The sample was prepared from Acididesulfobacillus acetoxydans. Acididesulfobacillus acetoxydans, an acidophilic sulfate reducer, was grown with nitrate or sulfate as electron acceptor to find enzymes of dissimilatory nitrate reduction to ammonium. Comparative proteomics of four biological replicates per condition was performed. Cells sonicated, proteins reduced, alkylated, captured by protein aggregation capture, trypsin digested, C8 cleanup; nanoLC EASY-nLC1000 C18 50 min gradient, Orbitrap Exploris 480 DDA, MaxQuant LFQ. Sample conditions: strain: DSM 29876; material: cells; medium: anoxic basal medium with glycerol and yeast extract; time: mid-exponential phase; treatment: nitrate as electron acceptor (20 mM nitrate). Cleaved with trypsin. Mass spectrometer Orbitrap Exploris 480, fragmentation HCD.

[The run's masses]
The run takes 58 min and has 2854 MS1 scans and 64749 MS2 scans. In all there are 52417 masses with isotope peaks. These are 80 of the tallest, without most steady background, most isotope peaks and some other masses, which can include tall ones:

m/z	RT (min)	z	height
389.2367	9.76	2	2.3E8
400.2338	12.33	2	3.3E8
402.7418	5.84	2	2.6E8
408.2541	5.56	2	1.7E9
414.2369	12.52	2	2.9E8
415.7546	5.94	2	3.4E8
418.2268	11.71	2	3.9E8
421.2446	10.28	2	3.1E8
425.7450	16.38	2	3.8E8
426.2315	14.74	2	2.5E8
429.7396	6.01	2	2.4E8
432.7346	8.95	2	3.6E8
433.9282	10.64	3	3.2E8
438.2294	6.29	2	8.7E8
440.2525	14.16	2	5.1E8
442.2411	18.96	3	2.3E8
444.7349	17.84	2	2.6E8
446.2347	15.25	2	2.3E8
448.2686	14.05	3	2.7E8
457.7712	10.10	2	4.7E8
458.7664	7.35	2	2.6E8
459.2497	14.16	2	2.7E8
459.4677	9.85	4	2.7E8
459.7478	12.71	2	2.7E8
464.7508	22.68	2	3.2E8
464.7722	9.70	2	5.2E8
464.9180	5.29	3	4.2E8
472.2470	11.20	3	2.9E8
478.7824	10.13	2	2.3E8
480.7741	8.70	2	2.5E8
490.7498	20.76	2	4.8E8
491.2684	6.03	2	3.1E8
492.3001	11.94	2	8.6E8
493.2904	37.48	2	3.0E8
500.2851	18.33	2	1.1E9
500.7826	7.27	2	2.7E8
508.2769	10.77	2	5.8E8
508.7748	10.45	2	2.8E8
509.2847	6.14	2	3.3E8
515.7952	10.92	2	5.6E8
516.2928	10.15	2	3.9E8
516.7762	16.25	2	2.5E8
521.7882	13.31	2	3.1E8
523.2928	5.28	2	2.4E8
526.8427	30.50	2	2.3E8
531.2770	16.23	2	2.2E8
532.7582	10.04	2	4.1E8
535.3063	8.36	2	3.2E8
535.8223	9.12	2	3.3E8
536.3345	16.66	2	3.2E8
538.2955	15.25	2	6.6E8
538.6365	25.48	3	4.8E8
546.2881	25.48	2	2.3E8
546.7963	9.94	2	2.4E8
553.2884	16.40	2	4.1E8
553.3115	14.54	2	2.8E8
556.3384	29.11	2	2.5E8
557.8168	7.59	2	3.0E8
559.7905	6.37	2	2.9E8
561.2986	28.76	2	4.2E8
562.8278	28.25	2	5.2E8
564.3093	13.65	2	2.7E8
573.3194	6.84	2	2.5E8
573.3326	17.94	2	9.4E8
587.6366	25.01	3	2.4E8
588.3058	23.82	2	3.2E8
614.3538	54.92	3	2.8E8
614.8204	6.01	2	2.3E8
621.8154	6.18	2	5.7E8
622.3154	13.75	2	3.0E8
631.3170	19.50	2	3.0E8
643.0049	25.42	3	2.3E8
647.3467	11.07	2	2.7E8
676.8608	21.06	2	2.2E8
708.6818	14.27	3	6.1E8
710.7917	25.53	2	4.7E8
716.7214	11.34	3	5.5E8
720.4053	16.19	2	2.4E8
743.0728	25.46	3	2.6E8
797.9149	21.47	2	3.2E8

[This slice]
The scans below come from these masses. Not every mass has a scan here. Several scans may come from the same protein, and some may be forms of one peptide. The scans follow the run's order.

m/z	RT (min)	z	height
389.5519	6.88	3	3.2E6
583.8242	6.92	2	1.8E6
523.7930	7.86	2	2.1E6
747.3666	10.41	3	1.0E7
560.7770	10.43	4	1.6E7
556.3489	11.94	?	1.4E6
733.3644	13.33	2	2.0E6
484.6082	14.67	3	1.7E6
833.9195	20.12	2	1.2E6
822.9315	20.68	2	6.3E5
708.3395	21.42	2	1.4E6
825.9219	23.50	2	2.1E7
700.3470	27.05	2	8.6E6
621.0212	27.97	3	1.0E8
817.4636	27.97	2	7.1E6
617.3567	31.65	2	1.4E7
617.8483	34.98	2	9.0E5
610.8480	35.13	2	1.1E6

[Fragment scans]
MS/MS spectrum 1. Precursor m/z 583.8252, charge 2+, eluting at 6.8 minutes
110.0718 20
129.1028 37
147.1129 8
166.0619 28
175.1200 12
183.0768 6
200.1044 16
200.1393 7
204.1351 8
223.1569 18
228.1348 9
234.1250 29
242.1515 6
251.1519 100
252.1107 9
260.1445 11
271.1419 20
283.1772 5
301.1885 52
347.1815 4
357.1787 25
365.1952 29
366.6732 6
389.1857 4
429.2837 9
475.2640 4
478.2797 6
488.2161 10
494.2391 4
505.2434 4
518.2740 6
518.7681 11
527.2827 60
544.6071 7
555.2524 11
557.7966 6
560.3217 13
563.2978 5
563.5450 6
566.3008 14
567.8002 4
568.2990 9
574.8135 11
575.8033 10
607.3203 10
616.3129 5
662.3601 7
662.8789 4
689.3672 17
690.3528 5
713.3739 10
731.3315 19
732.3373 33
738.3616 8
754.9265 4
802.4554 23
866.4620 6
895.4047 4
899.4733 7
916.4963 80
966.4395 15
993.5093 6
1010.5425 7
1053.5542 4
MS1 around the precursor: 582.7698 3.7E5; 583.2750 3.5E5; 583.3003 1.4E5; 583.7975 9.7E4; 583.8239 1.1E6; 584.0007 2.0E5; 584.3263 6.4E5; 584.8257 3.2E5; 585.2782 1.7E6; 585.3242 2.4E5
Best match: LHNIEMKPGK (confidence 99%)
Protein: Large ribosomal subunit protein uL2 (rplB, A0A8S0WLR4)
Peaks accounted for:
110.0718  H immonium
129.1028  y1-H2O
147.1129  y1
200.1393  NI-CO internal
204.1351  y2
223.1569  a2
228.1348  NI internal
251.1519  b2
252.1107  HN internal
260.1445  MK internal
283.1772  y3-H2O
301.1885  y3
347.1815  b3-H2O
357.1787  NIE internal
365.1952  b3
389.1857  EMK internal
429.2837  y4
478.2797  b4
488.2161  NIEM internal
494.2391  HNIE internal
518.2740  y9-H2O²⁺
518.7681  y9-NH3²⁺
527.2827  y9²⁺
560.3217  y5
574.8135  precursor-H2O²⁺
607.3203  b5
689.3672  y6
738.3616  b6
802.4554  y7
866.4620  b7
899.4733  y8-NH3
916.4963  y8
1053.5542  y9

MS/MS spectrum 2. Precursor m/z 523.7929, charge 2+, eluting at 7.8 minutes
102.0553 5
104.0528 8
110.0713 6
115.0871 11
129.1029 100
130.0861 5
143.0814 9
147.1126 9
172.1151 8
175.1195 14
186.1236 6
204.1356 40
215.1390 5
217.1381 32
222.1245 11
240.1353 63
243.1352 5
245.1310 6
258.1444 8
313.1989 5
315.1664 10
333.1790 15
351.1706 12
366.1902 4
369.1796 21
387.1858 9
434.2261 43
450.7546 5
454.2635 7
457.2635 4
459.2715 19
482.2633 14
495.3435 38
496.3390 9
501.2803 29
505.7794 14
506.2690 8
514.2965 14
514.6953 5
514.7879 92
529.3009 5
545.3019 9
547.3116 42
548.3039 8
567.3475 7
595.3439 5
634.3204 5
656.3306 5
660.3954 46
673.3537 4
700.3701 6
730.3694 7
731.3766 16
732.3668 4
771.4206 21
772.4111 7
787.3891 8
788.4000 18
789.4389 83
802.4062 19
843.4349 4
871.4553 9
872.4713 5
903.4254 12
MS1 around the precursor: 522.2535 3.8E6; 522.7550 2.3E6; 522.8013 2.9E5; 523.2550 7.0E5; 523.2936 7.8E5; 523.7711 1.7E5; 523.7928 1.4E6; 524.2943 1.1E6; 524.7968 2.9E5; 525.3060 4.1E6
Best match: EKELLTEGK (confidence 99%)
Protein: CRISPR type III-B/RAMP module-associated protein Cmr5 (DEACI_0429, A0A8S0WHN3)
Peaks accounted for:
102.0553  a1
129.1029  y1-H2O
130.0861  y1-NH3
147.1126  y1
186.1236  y2-H2O
204.1356  y2
215.1390  LT internal
240.1353  b2-H2O
243.1352  EL internal
258.1444  b2
315.1664  y3-H2O
333.1790  y3
369.1796  b3-H2O
387.1858  b3
434.2261  y4
450.7546  y8-NH3²⁺
459.2715  y8²⁺
482.2633  b4-H2O
514.7879  precursor-H2O²⁺
529.3009  y5-H2O
547.3116  y5
595.3439  b5-H2O
660.3954  y6
771.4206  y7-H2O
772.4111  y7-NH3
789.4389  y7

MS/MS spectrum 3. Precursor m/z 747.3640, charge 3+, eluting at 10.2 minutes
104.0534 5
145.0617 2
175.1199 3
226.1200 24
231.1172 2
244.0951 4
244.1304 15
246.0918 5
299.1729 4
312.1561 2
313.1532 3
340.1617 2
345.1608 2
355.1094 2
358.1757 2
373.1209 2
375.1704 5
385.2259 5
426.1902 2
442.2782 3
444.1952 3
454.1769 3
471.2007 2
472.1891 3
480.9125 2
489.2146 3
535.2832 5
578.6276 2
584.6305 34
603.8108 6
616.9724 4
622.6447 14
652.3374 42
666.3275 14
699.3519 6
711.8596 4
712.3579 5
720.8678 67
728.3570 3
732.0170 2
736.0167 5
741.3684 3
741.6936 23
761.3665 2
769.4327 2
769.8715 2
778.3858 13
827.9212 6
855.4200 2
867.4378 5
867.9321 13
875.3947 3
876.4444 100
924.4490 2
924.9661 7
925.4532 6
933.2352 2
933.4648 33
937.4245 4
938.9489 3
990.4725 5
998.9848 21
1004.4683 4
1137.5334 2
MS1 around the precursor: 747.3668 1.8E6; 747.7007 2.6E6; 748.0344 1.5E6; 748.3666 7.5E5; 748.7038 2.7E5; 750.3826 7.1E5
Best match: GSVMNPVDHPHGGGEGRNPIGR (confidence 99%)
Protein: Large ribosomal subunit protein uL2 (rplB, A0A8S0WLR4)
Peaks accounted for:
104.0534  M immonium
145.0617  b2
175.1199  y1
226.1200  b3-H2O
231.1172  VM internal
244.0951  GGE internal
244.1304  b3
246.0918  MN internal
312.1561  PVD internal
345.1608  VMN internal
375.1704  b4
385.2259  y7²⁺
442.2782  y4
471.2007  b5-H2O
472.1891  b5-NH3
489.2146  b5
535.2832  y11²⁺
603.8108  y12²⁺
652.3374  y13²⁺
666.3275  y19³⁺
699.3519  y20³⁺
711.8596  y14-H2O²⁺
712.3579  y14-NH3²⁺
720.8678  y14²⁺
728.3570  y21³⁺
741.3684  precursor-H2O³⁺
741.6936  precursor-NH3³⁺
769.8715  y15-NH3²⁺
778.3858  y15²⁺
827.9212  y16²⁺
867.4378  y17-H2O²⁺
867.9321  y17-NH3²⁺
876.4444  y17²⁺
933.4648  y18²⁺
937.4245  b9
990.4725  y19-NH3²⁺
998.9848  y19²⁺

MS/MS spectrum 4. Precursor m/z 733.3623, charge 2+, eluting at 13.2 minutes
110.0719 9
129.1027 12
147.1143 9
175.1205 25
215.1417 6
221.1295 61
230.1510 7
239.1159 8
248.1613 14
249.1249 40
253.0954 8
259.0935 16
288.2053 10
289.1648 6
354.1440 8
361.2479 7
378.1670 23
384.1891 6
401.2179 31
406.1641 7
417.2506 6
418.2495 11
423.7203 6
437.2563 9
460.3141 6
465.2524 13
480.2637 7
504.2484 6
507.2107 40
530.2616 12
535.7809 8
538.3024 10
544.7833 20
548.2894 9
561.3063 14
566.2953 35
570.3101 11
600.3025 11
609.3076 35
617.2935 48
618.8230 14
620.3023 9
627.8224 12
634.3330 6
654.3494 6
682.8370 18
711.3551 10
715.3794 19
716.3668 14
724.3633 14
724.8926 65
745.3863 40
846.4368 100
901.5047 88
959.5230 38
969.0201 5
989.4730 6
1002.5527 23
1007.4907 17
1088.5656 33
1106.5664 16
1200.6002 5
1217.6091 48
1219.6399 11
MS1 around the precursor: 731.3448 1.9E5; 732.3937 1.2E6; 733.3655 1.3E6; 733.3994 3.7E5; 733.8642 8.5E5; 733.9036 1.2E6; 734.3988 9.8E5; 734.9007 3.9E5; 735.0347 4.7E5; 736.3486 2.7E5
Best match: TFEEITKSEPER (confidence 99%)
Protein: Large ribosomal subunit protein uL2 (rplB, A0A8S0WLR4)
Peaks accounted for:
175.1205  y1
215.1417  IT internal
221.1295  a2
230.1510  TK internal
249.1249  b2
259.0935  EE internal
378.1670  b3
384.1891  y3-NH3
401.2179  y3
406.1641  FEE internal
423.7203  y7²⁺
480.2637  y8²⁺
507.2107  b4
530.2616  y4
535.7809  y9-H2O²⁺
544.7833  y9²⁺
600.3025  y10-H2O²⁺
609.3076  y10²⁺
617.2935  y5
620.3023  b5
682.8370  y11²⁺
724.3633  precursor-H2O²⁺
745.3863  y6
846.4368  y7
959.5230  y8
1088.5656  y9
1217.6091  y10

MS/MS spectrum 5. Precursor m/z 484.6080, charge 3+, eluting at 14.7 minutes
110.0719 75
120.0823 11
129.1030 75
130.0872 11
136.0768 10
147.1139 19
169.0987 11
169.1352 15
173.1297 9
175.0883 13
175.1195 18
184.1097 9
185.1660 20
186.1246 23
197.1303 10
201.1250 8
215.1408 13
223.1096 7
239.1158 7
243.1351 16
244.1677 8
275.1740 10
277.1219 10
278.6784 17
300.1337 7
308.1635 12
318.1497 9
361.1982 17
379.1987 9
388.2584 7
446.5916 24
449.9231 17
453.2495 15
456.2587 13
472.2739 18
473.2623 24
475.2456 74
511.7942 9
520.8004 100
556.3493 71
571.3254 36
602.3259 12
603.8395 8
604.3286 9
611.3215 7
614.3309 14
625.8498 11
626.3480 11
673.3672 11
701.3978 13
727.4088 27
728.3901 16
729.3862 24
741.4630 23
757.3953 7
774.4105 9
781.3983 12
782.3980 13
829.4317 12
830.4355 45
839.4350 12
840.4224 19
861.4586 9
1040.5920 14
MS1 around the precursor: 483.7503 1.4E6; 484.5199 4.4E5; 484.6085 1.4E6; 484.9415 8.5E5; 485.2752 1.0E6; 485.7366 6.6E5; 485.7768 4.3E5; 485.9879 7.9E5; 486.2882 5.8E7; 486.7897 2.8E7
Best match: NPVTPW(+15.99)GKPALGAK (confidence 90%)
Protein: Large ribosomal subunit protein uL2 (rplB, A0A8S0WLR4)
Peaks accounted for:
129.1030  y1-H2O
130.0872  y1-NH3
147.1139  y1
184.1097  a2
201.1250  y2-NH3
275.1740  y3
278.6784  y6²⁺
388.2584  y4
446.5916  y13³⁺
472.2739  y9²⁺
520.8004  y10²⁺
556.3493  y6
571.3254  y11²⁺
741.4630  y8
1040.5920  y10

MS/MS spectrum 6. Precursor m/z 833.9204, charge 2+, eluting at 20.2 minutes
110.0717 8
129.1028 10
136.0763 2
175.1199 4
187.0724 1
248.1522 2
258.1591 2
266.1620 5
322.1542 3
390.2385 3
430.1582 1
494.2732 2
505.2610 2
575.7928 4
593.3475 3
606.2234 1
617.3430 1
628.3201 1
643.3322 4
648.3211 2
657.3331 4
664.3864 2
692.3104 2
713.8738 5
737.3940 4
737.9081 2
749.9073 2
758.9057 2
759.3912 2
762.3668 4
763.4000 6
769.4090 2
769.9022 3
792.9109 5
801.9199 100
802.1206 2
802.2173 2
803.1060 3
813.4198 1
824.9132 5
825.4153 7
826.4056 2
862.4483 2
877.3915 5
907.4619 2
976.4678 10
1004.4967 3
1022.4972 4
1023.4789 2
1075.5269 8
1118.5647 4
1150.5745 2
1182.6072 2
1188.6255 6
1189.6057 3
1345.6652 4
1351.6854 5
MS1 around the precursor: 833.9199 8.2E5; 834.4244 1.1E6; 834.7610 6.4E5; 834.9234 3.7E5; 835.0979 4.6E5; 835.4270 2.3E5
Best match: EGAYATLRLPSGEM(+15.99)R (confidence 90%)
Protein: Large ribosomal subunit protein uL2 (rplB, A0A8S0WLR4)
Peaks accounted for:
136.0763  Y immonium
175.1199  y1
187.0724  b2
258.1591  y2-CH4SO
322.1542  y2
692.3104  y6
737.3940  y14-CH4SO²⁺
769.4090  y14²⁺
801.9199  precursor-CH4SO²⁺
824.9132  precursor-H2O²⁺
825.4153  precursor-NH3²⁺
862.4483  b8
1345.6652  b13
Probable second peptide in the scan: HKDIVAGGEDKYLVVDEQDGSVK, charge 3, m/z 834.43; its peaks: b2 266.1620, y4 390.2385, b4 494.2732, y5 505.2610, b5 593.3475, y7 762.3668, y8 877.3915, b9 907.4619, y9 976.4678, b10 1022.4972, y10 1075.5269, y12 1351.6854

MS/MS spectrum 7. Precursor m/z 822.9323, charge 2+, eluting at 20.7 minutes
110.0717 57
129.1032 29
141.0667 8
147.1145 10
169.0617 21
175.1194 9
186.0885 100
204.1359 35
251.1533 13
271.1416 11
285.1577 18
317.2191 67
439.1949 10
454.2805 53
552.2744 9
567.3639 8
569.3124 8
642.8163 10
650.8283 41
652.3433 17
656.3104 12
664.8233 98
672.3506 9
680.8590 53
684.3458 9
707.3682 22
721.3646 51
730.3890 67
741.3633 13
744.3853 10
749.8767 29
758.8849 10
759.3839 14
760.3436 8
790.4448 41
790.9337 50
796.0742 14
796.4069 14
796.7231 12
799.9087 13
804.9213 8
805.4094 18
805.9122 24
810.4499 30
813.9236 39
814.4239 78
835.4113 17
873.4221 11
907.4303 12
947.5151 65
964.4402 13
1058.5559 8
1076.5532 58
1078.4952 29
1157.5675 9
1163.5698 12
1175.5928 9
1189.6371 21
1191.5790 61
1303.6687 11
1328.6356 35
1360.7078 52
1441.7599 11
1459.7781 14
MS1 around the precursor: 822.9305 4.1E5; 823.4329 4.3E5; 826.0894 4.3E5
Best match: GQVGNLEHENIHLGK (confidence 99%)
Protein: Large ribosomal subunit protein uL2 (rplB, A0A8S0WLR4)
Peaks accounted for:
110.0717  H immonium
129.1032  y1-H2O
147.1145  y1
169.0617  b2-NH3
186.0885  b2
204.1359  y2
251.1533  IH internal
271.1416  VGN internal
285.1577  b3
317.2191  y3
439.1949  b5-NH3
454.2805  y4
552.2744  b6-NH3
567.3639  y5
569.3124  b6
652.3433  y11²⁺
656.3104  b12-NH3²⁺
664.8233  b12²⁺
672.3506  y12-NH3²⁺
680.8590  y12²⁺
721.3646  b13²⁺
730.3890  y13²⁺
741.3633  b14-NH3²⁺
749.8767  b14²⁺
810.4499  y7
813.9236  precursor-H2O²⁺
814.4239  precursor-NH3²⁺
835.4113  b8
947.5151  y8
964.4402  b9
1058.5559  y9-H2O
1076.5532  y9
1078.4952  b10
1189.6371  y10
1191.5790  b11
1303.6687  y11
1328.6356  b12
1360.7078  y12
1441.7599  y13-H2O
1459.7781  y13

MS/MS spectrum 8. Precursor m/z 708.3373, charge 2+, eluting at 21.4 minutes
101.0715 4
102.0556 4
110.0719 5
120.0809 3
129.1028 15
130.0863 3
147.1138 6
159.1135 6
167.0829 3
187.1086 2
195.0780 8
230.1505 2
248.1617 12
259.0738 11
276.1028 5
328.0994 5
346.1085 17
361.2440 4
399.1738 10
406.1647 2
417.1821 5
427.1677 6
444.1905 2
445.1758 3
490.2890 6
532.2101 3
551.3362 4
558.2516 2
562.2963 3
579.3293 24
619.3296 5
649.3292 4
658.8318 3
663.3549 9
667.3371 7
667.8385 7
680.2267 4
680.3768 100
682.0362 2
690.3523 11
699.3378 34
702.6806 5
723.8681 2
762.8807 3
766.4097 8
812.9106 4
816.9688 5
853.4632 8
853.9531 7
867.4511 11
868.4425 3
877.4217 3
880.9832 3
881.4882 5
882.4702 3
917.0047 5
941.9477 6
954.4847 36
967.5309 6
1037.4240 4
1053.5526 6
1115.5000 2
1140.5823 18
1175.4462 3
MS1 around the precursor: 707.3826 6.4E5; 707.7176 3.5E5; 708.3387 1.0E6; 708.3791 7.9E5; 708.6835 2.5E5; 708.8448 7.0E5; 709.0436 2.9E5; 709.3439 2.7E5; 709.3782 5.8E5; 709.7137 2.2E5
Best match: QM(+15.99)SVSTFEEITK (confidence 90%)
Protein: Large ribosomal subunit protein uL2 (rplB, A0A8S0WLR4)
Peaks accounted for:
101.0715  a1
102.0556  E immonium
120.0809  F immonium
129.1028  y1-H2O
130.0863  y1-NH3
147.1138  y1
230.1505  y2-H2O
248.1617  y2
259.0738  b2-NH3
276.1028  b2
346.1085  b3-NH3
361.2440  y3
406.1647  FEE internal
444.1905  b4-H2O
445.1758  b4-NH3
490.2890  y4
532.2101  b5-NH3
619.3296  y5
699.3378  precursor-H2O²⁺
766.4097  y6
867.4511  y7
954.4847  y8
1037.4240  b9-H2O
1053.5526  y9
1140.5823  y10

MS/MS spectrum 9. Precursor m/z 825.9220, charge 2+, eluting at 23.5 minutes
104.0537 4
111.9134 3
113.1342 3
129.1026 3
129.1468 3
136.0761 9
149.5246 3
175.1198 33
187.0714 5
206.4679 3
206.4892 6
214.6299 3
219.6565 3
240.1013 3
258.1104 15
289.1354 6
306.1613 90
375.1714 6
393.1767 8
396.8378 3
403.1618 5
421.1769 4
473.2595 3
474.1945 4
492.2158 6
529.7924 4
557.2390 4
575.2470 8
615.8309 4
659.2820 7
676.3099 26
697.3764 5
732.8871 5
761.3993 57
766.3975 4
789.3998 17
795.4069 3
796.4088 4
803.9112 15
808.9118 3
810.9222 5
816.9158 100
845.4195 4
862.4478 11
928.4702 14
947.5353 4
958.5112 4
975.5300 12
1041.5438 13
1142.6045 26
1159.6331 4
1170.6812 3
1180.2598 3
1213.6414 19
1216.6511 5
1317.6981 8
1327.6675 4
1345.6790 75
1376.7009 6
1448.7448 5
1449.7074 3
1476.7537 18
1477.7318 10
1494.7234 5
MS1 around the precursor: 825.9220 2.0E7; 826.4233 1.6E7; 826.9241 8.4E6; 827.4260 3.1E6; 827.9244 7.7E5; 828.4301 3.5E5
Relative to scan 6, the neutral mass is about 16.00 Da lighter. The peaks in common include that scan's b2, b8, b13 and y1. Moved by the same mass, divided by the ion's charge: that scan's y2 to 306.1613, y6 to 676.3099, y14²⁺ to 761.3993.
Best match: EGAYATLRLPSGEMR (confidence 99%)
Protein: Large ribosomal subunit protein uL2 (rplB, A0A8S0WLR4)
Peaks accounted for:
104.0537  M immonium
136.0761  Y immonium
175.1198  y1
187.0714  b2
240.1013  b3-H2O
258.1104  b3
289.1354  y2-NH3
306.1613  y2
393.1767  a4
403.1618  b4-H2O
421.1769  b4
473.2595  y8²⁺
474.1945  b5-H2O
492.2158  b5
529.7924  y9²⁺
575.2470  b6-H2O
615.8309  y11²⁺
659.2820  y6-NH3
676.3099  y6
697.3764  y12²⁺
732.8871  y13²⁺
761.3993  y14²⁺
789.3998  y7
816.9158  precursor-H2O²⁺
845.4195  b8-NH3
862.4478  b8
928.4702  y8-NH3
947.5353  a9
958.5112  b9-NH3
975.5300  b9
1041.5438  y9-NH3
1142.6045  b11-NH3
1159.6331  b11
1213.6414  y11-NH3
1216.6511  b12
1327.6675  b13-H2O
1345.6790  b13
1376.7009  y12-NH3
1476.7537  b14

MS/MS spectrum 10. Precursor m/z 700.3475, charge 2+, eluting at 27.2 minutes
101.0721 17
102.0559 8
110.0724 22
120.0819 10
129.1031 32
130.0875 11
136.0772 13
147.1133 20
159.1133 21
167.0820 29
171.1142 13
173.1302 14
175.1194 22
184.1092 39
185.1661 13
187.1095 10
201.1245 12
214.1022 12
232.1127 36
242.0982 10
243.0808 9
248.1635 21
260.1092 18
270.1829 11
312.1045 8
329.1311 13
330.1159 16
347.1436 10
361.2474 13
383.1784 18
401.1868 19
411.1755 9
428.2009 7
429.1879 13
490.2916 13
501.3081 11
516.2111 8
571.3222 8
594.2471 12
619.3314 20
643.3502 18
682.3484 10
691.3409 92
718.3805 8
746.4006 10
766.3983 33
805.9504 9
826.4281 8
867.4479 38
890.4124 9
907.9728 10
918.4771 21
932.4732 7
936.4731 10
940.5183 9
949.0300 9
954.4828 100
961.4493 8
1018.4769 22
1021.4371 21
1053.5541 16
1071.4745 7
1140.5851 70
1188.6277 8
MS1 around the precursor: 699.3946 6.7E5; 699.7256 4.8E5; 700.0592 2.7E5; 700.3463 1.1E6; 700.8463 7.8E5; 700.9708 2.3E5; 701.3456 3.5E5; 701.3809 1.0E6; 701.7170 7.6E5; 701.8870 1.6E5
Against scan 8, the neutral mass is about 15.98 Da lighter. Recurring here: scan 8's y3, y4, y5, y6, y7, y8, y9 and y10.
Best match: QMSVSTFEEITK (confidence 99%)
Protein: Large ribosomal subunit protein uL2 (rplB, A0A8S0WLR4)
Peaks accounted for:
101.0721  a1
102.0559  E immonium
120.0819  F immonium
129.1031  y1-H2O
130.0875  y1-NH3
147.1133  y1
159.1133  SV-CO internal
187.1095  SV internal
232.1127  a2
242.0982  b2-H2O
243.0808  b2-NH3
248.1635  y2
260.1092  b2
329.1311  b3-H2O
330.1159  b3-NH3
347.1436  b3
361.2474  y3
428.2009  b4-H2O
429.1879  b4-NH3
490.2916  y4
516.2111  b5-NH3
619.3314  y5
691.3409  precursor-H2O²⁺
766.3983  y6
867.4479  y7
936.4731  y8-H2O
954.4828  y8
1021.4371  b9-H2O
1053.5541  y9
1140.5851  y10

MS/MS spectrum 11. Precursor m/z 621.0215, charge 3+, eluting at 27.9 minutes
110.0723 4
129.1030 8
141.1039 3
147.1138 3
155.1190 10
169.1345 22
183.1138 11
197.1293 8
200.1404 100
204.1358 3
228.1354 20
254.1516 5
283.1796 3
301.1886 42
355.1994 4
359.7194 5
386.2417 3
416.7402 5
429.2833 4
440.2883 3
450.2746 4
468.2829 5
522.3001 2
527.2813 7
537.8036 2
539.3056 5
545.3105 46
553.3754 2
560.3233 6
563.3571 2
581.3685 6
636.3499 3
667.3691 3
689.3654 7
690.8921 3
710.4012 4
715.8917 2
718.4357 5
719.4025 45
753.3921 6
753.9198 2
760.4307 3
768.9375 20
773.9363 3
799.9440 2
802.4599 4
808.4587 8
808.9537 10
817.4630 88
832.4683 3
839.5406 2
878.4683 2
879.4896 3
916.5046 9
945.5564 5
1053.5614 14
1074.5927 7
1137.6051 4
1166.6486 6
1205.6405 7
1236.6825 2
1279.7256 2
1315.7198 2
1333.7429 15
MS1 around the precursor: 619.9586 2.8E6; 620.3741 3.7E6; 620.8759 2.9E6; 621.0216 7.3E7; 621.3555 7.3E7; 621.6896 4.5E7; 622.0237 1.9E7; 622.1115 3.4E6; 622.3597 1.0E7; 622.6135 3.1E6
Compared with scan 1, the neutral mass is about 694.41 Da heavier. Shared peaks include that scan's y3, y4, y5, y6, y7, y8, y9 and y9²⁺. Moved by the same mass: that scan's b2 to 945.5564 (b9 here).
Best match: NIPVGTLLHNIEMKPGK (confidence 99%)
Protein: Large ribosomal subunit protein uL2 (rplB, A0A8S0WLR4)
Peaks accounted for:
110.0723  H immonium
129.1030  y1-H2O
147.1138  y1
169.1345  PV-CO internal
197.1293  PV internal
200.1404  a2
204.1358  y2
228.1354  b2
254.1516  PVG internal
283.1796  y3-H2O
301.1886  y3
355.1994  PVGT internal
429.2833  y4
468.2829  PVGTL internal
527.2813  y9²⁺
545.3105  y15³⁺
560.3233  y5
581.3685  PVGTLL internal
689.3654  y6
690.8921  y12²⁺
710.4012  y13-H2O²⁺
719.4025  y13²⁺
760.4307  y14-NH3²⁺
768.9375  y14²⁺
802.4599  y7
808.4587  y15-H2O²⁺
808.9537  y15-NH3²⁺
817.4630  y15²⁺
916.5046  y8
945.5564  b9
1053.5614  y9
1166.6486  y10
1279.7256  y11

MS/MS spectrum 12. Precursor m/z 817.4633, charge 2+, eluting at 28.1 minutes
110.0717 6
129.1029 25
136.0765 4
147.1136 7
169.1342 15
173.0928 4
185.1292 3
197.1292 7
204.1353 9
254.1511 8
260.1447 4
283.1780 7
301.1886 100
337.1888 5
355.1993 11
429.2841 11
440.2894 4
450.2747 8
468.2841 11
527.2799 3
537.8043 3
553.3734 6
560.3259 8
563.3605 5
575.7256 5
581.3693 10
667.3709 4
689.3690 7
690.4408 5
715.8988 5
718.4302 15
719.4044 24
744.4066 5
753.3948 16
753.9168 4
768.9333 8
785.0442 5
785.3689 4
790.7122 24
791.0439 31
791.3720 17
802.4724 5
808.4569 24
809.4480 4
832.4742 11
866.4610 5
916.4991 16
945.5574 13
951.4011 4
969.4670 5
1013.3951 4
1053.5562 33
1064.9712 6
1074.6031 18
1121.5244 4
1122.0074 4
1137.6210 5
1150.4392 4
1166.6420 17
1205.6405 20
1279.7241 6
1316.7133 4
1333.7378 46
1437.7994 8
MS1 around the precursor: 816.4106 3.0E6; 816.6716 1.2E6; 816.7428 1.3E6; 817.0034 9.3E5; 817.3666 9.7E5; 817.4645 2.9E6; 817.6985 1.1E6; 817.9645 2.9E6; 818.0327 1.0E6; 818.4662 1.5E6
Compared with scan 11, the neutral mass is about 227.13 Da lighter. The two peak together, so the shorter may have broken off the longer in the ion source. Shared peaks include scan 11's y6, y8, y9, y9²⁺, y10, y11, y13²⁺ and y14²⁺. Shifted by that mass: that scan's b9 to 718.4302 (b7 here).
Best match: PVGTLLHNIEMKPGK (confidence 99%)
Protein: Large ribosomal subunit protein uL2 (rplB, A0A8S0WLR4)
Peaks accounted for:
110.0717  H immonium
129.1029  y1-H2O
147.1136  y1
169.1342  a2
197.1292  b2
204.1353  y2
254.1511  b3
260.1447  MK internal
283.1780  y3-H2O
301.1886  y3
337.1888  b4-H2O
355.1993  b4
429.2841  y4
440.2894  a5
450.2747  b5-H2O
468.2841  b5
527.2799  y9²⁺
537.8043  b10²⁺
553.3734  a6
560.3259  y5
563.3605  b6-H2O
581.3693  b6
667.3709  b12²⁺
689.3690  y6
715.8988  b13²⁺
718.4302  b7
719.4044  y13²⁺
744.4066  b14²⁺
768.9333  y14²⁺
808.4569  precursor-H2O²⁺
832.4742  b8
916.4991  y8
945.5574  b9
1053.5562  y9
1074.6031  b10
1166.6420  y10
1205.6405  b11
1279.7241  y11
1316.7133  b12-NH3
1333.7378  b12
1437.7994  y13

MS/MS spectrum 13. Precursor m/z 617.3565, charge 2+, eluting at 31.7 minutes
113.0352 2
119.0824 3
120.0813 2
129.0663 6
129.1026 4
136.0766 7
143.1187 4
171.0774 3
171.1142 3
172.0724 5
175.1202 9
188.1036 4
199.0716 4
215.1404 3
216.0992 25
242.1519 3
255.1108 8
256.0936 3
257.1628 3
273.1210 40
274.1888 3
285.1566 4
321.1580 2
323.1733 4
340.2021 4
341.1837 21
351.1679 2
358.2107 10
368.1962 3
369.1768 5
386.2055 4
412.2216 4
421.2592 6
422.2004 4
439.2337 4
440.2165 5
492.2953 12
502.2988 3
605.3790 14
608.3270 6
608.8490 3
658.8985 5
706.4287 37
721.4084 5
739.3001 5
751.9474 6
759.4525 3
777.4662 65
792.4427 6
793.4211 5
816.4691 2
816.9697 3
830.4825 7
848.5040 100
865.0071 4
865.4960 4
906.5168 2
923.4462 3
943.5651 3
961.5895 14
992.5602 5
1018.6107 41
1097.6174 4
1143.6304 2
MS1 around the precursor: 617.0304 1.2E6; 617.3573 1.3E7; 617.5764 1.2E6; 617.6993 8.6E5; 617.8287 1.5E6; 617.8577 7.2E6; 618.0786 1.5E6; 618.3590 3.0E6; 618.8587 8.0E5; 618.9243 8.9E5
Best match: TNGLAATLAFVR (confidence 99%)
Protein: CRISPR type III-B/RAMP module-associated protein Cmr5 (DEACI_0429, A0A8S0WHN3)
Peaks accounted for:
120.0813  F immonium
143.1187  GL-CO internal
171.1142  GL internal
172.0724  NG internal
175.1202  y1
188.1036  a2
199.0716  b2-NH3
215.1404  TL internal
216.0992  b2
242.1519  GLA internal
255.1108  b3-H2O
256.0936  b3-NH3
257.1628  y2-NH3
273.1210  b3
274.1888  y2
285.1566  NGL internal
358.2107  a4
368.1962  b4-H2O
369.1768  b4-NH3
386.2055  b4
421.2592  y3
439.2337  b5-H2O
440.2165  b5-NH3
492.2953  y4
605.3790  y5
706.4287  y6
759.4525  y7-H2O
777.4662  y7
848.5040  y8
961.5895  y9
1018.6107  y10

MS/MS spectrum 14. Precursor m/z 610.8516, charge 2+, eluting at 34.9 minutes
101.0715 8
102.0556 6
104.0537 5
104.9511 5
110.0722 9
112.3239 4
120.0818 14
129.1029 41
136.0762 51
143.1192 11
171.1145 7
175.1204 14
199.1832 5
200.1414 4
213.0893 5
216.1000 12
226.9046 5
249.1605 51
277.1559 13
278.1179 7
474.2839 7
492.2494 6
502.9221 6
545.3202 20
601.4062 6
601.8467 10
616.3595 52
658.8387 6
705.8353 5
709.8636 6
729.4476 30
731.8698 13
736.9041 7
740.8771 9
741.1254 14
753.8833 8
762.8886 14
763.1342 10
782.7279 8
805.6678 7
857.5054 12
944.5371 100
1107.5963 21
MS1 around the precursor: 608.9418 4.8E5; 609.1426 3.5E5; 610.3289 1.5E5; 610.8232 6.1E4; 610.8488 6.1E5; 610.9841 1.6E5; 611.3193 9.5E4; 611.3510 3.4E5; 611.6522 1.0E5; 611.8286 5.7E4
Best match: IYSQIAAWLR (confidence 90%)
Protein: CRISPR type III-B/RAMP module-associated protein Cmr5 (DEACI_0429, A0A8S0WHN3)
Peaks accounted for:
101.0715  Q immonium
136.0762  Y immonium
175.1204  y1
216.1000  SQ internal
249.1605  a2
277.1559  b2
474.2839  y3
492.2494  b4
545.3202  y4
601.8467  precursor-H2O²⁺
616.3595  y5
729.4476  y6
857.5054  y7
944.5371  y8
1107.5963  y9

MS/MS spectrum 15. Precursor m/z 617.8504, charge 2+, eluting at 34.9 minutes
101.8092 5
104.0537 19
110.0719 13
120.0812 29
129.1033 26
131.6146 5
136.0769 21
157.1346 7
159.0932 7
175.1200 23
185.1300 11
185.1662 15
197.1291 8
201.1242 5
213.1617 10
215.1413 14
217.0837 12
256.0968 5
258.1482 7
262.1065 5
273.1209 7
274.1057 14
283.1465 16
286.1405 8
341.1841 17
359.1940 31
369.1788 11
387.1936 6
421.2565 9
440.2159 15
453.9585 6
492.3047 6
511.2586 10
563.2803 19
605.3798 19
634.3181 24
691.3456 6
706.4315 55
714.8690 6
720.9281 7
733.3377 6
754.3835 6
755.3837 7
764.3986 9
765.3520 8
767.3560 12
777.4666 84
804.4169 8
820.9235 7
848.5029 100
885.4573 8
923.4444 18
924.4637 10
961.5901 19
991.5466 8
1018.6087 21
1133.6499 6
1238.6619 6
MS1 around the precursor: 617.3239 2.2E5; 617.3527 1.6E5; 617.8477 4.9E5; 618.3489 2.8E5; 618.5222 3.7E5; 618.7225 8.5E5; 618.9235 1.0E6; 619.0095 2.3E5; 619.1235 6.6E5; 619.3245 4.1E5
Compared with scan 13, the neutral mass is about 0.99 Da heavier. The peaks in common include that scan's y1, y3, y5, y6, y7, y8, y9 and y10. Shifted by that mass: scan 13's b2 to 217.0837, b3 to 274.1057, b4 to 387.1936.
Best match: TN(+0.98)GLAATLAFVR (confidence 98%)
Protein: CRISPR type III-B/RAMP module-associated protein Cmr5 (DEACI_0429, A0A8S0WHN3)
Peaks accounted for:
120.0812  F immonium
157.1346  LA-CO internal
175.1200  y1
185.1300  LA internal
197.1291  TL-H2O internal
215.1413  TL internal
217.0837  b2
256.0968  b3-H2O
274.1057  b3
286.1405  N(+0.98)GL internal
359.1940  a4
369.1788  b4-H2O
387.1936  b4
421.2565  y3
440.2159  b5-H2O
511.2586  b6-H2O
605.3798  y5
706.4315  y6
777.4666  y7
848.5029  y8
961.5901  y9
1018.6087  y10
1133.6499  y11

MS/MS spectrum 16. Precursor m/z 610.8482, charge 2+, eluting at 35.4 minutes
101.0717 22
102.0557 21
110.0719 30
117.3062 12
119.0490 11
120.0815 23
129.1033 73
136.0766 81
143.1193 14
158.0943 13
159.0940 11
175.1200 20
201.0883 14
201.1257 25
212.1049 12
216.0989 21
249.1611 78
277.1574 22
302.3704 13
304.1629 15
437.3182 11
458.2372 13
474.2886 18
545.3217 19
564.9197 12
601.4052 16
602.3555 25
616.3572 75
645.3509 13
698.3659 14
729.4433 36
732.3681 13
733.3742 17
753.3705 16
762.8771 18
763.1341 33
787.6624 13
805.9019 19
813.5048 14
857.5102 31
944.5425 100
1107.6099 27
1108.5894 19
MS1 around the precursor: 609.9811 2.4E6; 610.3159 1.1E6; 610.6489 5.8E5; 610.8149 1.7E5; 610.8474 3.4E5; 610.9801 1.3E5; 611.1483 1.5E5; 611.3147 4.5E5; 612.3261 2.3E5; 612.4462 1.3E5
Same precursor as scan 14. Recurring here: that scan's y1, y3, y4, y5, y6, y7, y8 and y9.
Best match: IYSQIAAWLR (confidence 99%)
Protein: CRISPR type III-B/RAMP module-associated protein Cmr5 (DEACI_0429, A0A8S0WHN3)
Peaks accounted for:
101.0717  Q immonium
136.0766  Y immonium
158.0943  y1-NH3
159.0940  W immonium
175.1200  y1
216.0989  SQ internal
249.1611  a2
277.1574  b2
474.2886  y3
545.3217  y4
616.3572  y5
729.4433  y6
857.5102  y7
944.5425  y8
1107.6099  y9

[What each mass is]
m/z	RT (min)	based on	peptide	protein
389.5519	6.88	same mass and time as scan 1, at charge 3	LHNIEMKPGK	rplB
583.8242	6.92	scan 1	LHNIEMKPGK	rplB
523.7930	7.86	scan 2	EKELLTEGK	CRISPR type III-B/RAMP module-associated protein Cmr5 (A0A8S0WHN3)
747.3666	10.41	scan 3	GSVMNPVDHPHGGGEGRNPIGR	rplB
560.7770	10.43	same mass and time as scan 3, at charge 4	GSVMNPVDHPHGGGEGRNPIGR	rplB
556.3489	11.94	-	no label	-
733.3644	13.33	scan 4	TFEEITKSEPER	rplB
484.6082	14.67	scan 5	NPVTPW(+15.99)GKPALGAK	rplB
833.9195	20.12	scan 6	EGAYATLRLPSGEM(+15.99)R	rplB
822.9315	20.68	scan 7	GQVGNLEHENIHLGK	rplB
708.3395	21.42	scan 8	QM(+15.99)SVSTFEEITK	rplB
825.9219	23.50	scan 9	EGAYATLRLPSGEMR	rplB
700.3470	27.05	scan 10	QMSVSTFEEITK	rplB
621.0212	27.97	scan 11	NIPVGTLLHNIEMKPGK	rplB
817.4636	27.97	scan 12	PVGTLLHNIEMKPGK	rplB
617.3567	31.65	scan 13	TNGLAATLAFVR	CRISPR type III-B/RAMP module-associated protein Cmr5 (A0A8S0WHN3)
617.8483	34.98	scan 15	TN(+0.98)GLAATLAFVR	CRISPR type III-B/RAMP module-associated protein Cmr5 (A0A8S0WHN3)
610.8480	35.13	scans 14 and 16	IYSQIAAWLR	CRISPR type III-B/RAMP module-associated protein Cmr5 (A0A8S0WHN3)

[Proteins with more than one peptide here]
- Scans 1, 3, 4, 5, 6, 7, 8, 9, 10, 11 and 12: 9 peptides of Large ribosomal subunit protein uL2 (rplB, A0A8S0WLR4). These scans cover residues 15-31, 134-150, 168-182, 193-207 and 222-257 of its 275 residues.
- Scans 2, 13, 14, 15 and 16: 3 peptides of CRISPR type III-B/RAMP module-associated protein Cmr5 (DEACI_0429, A0A8S0WHN3). These scans cover residues 51-62 and 81-99 of its 142 residues.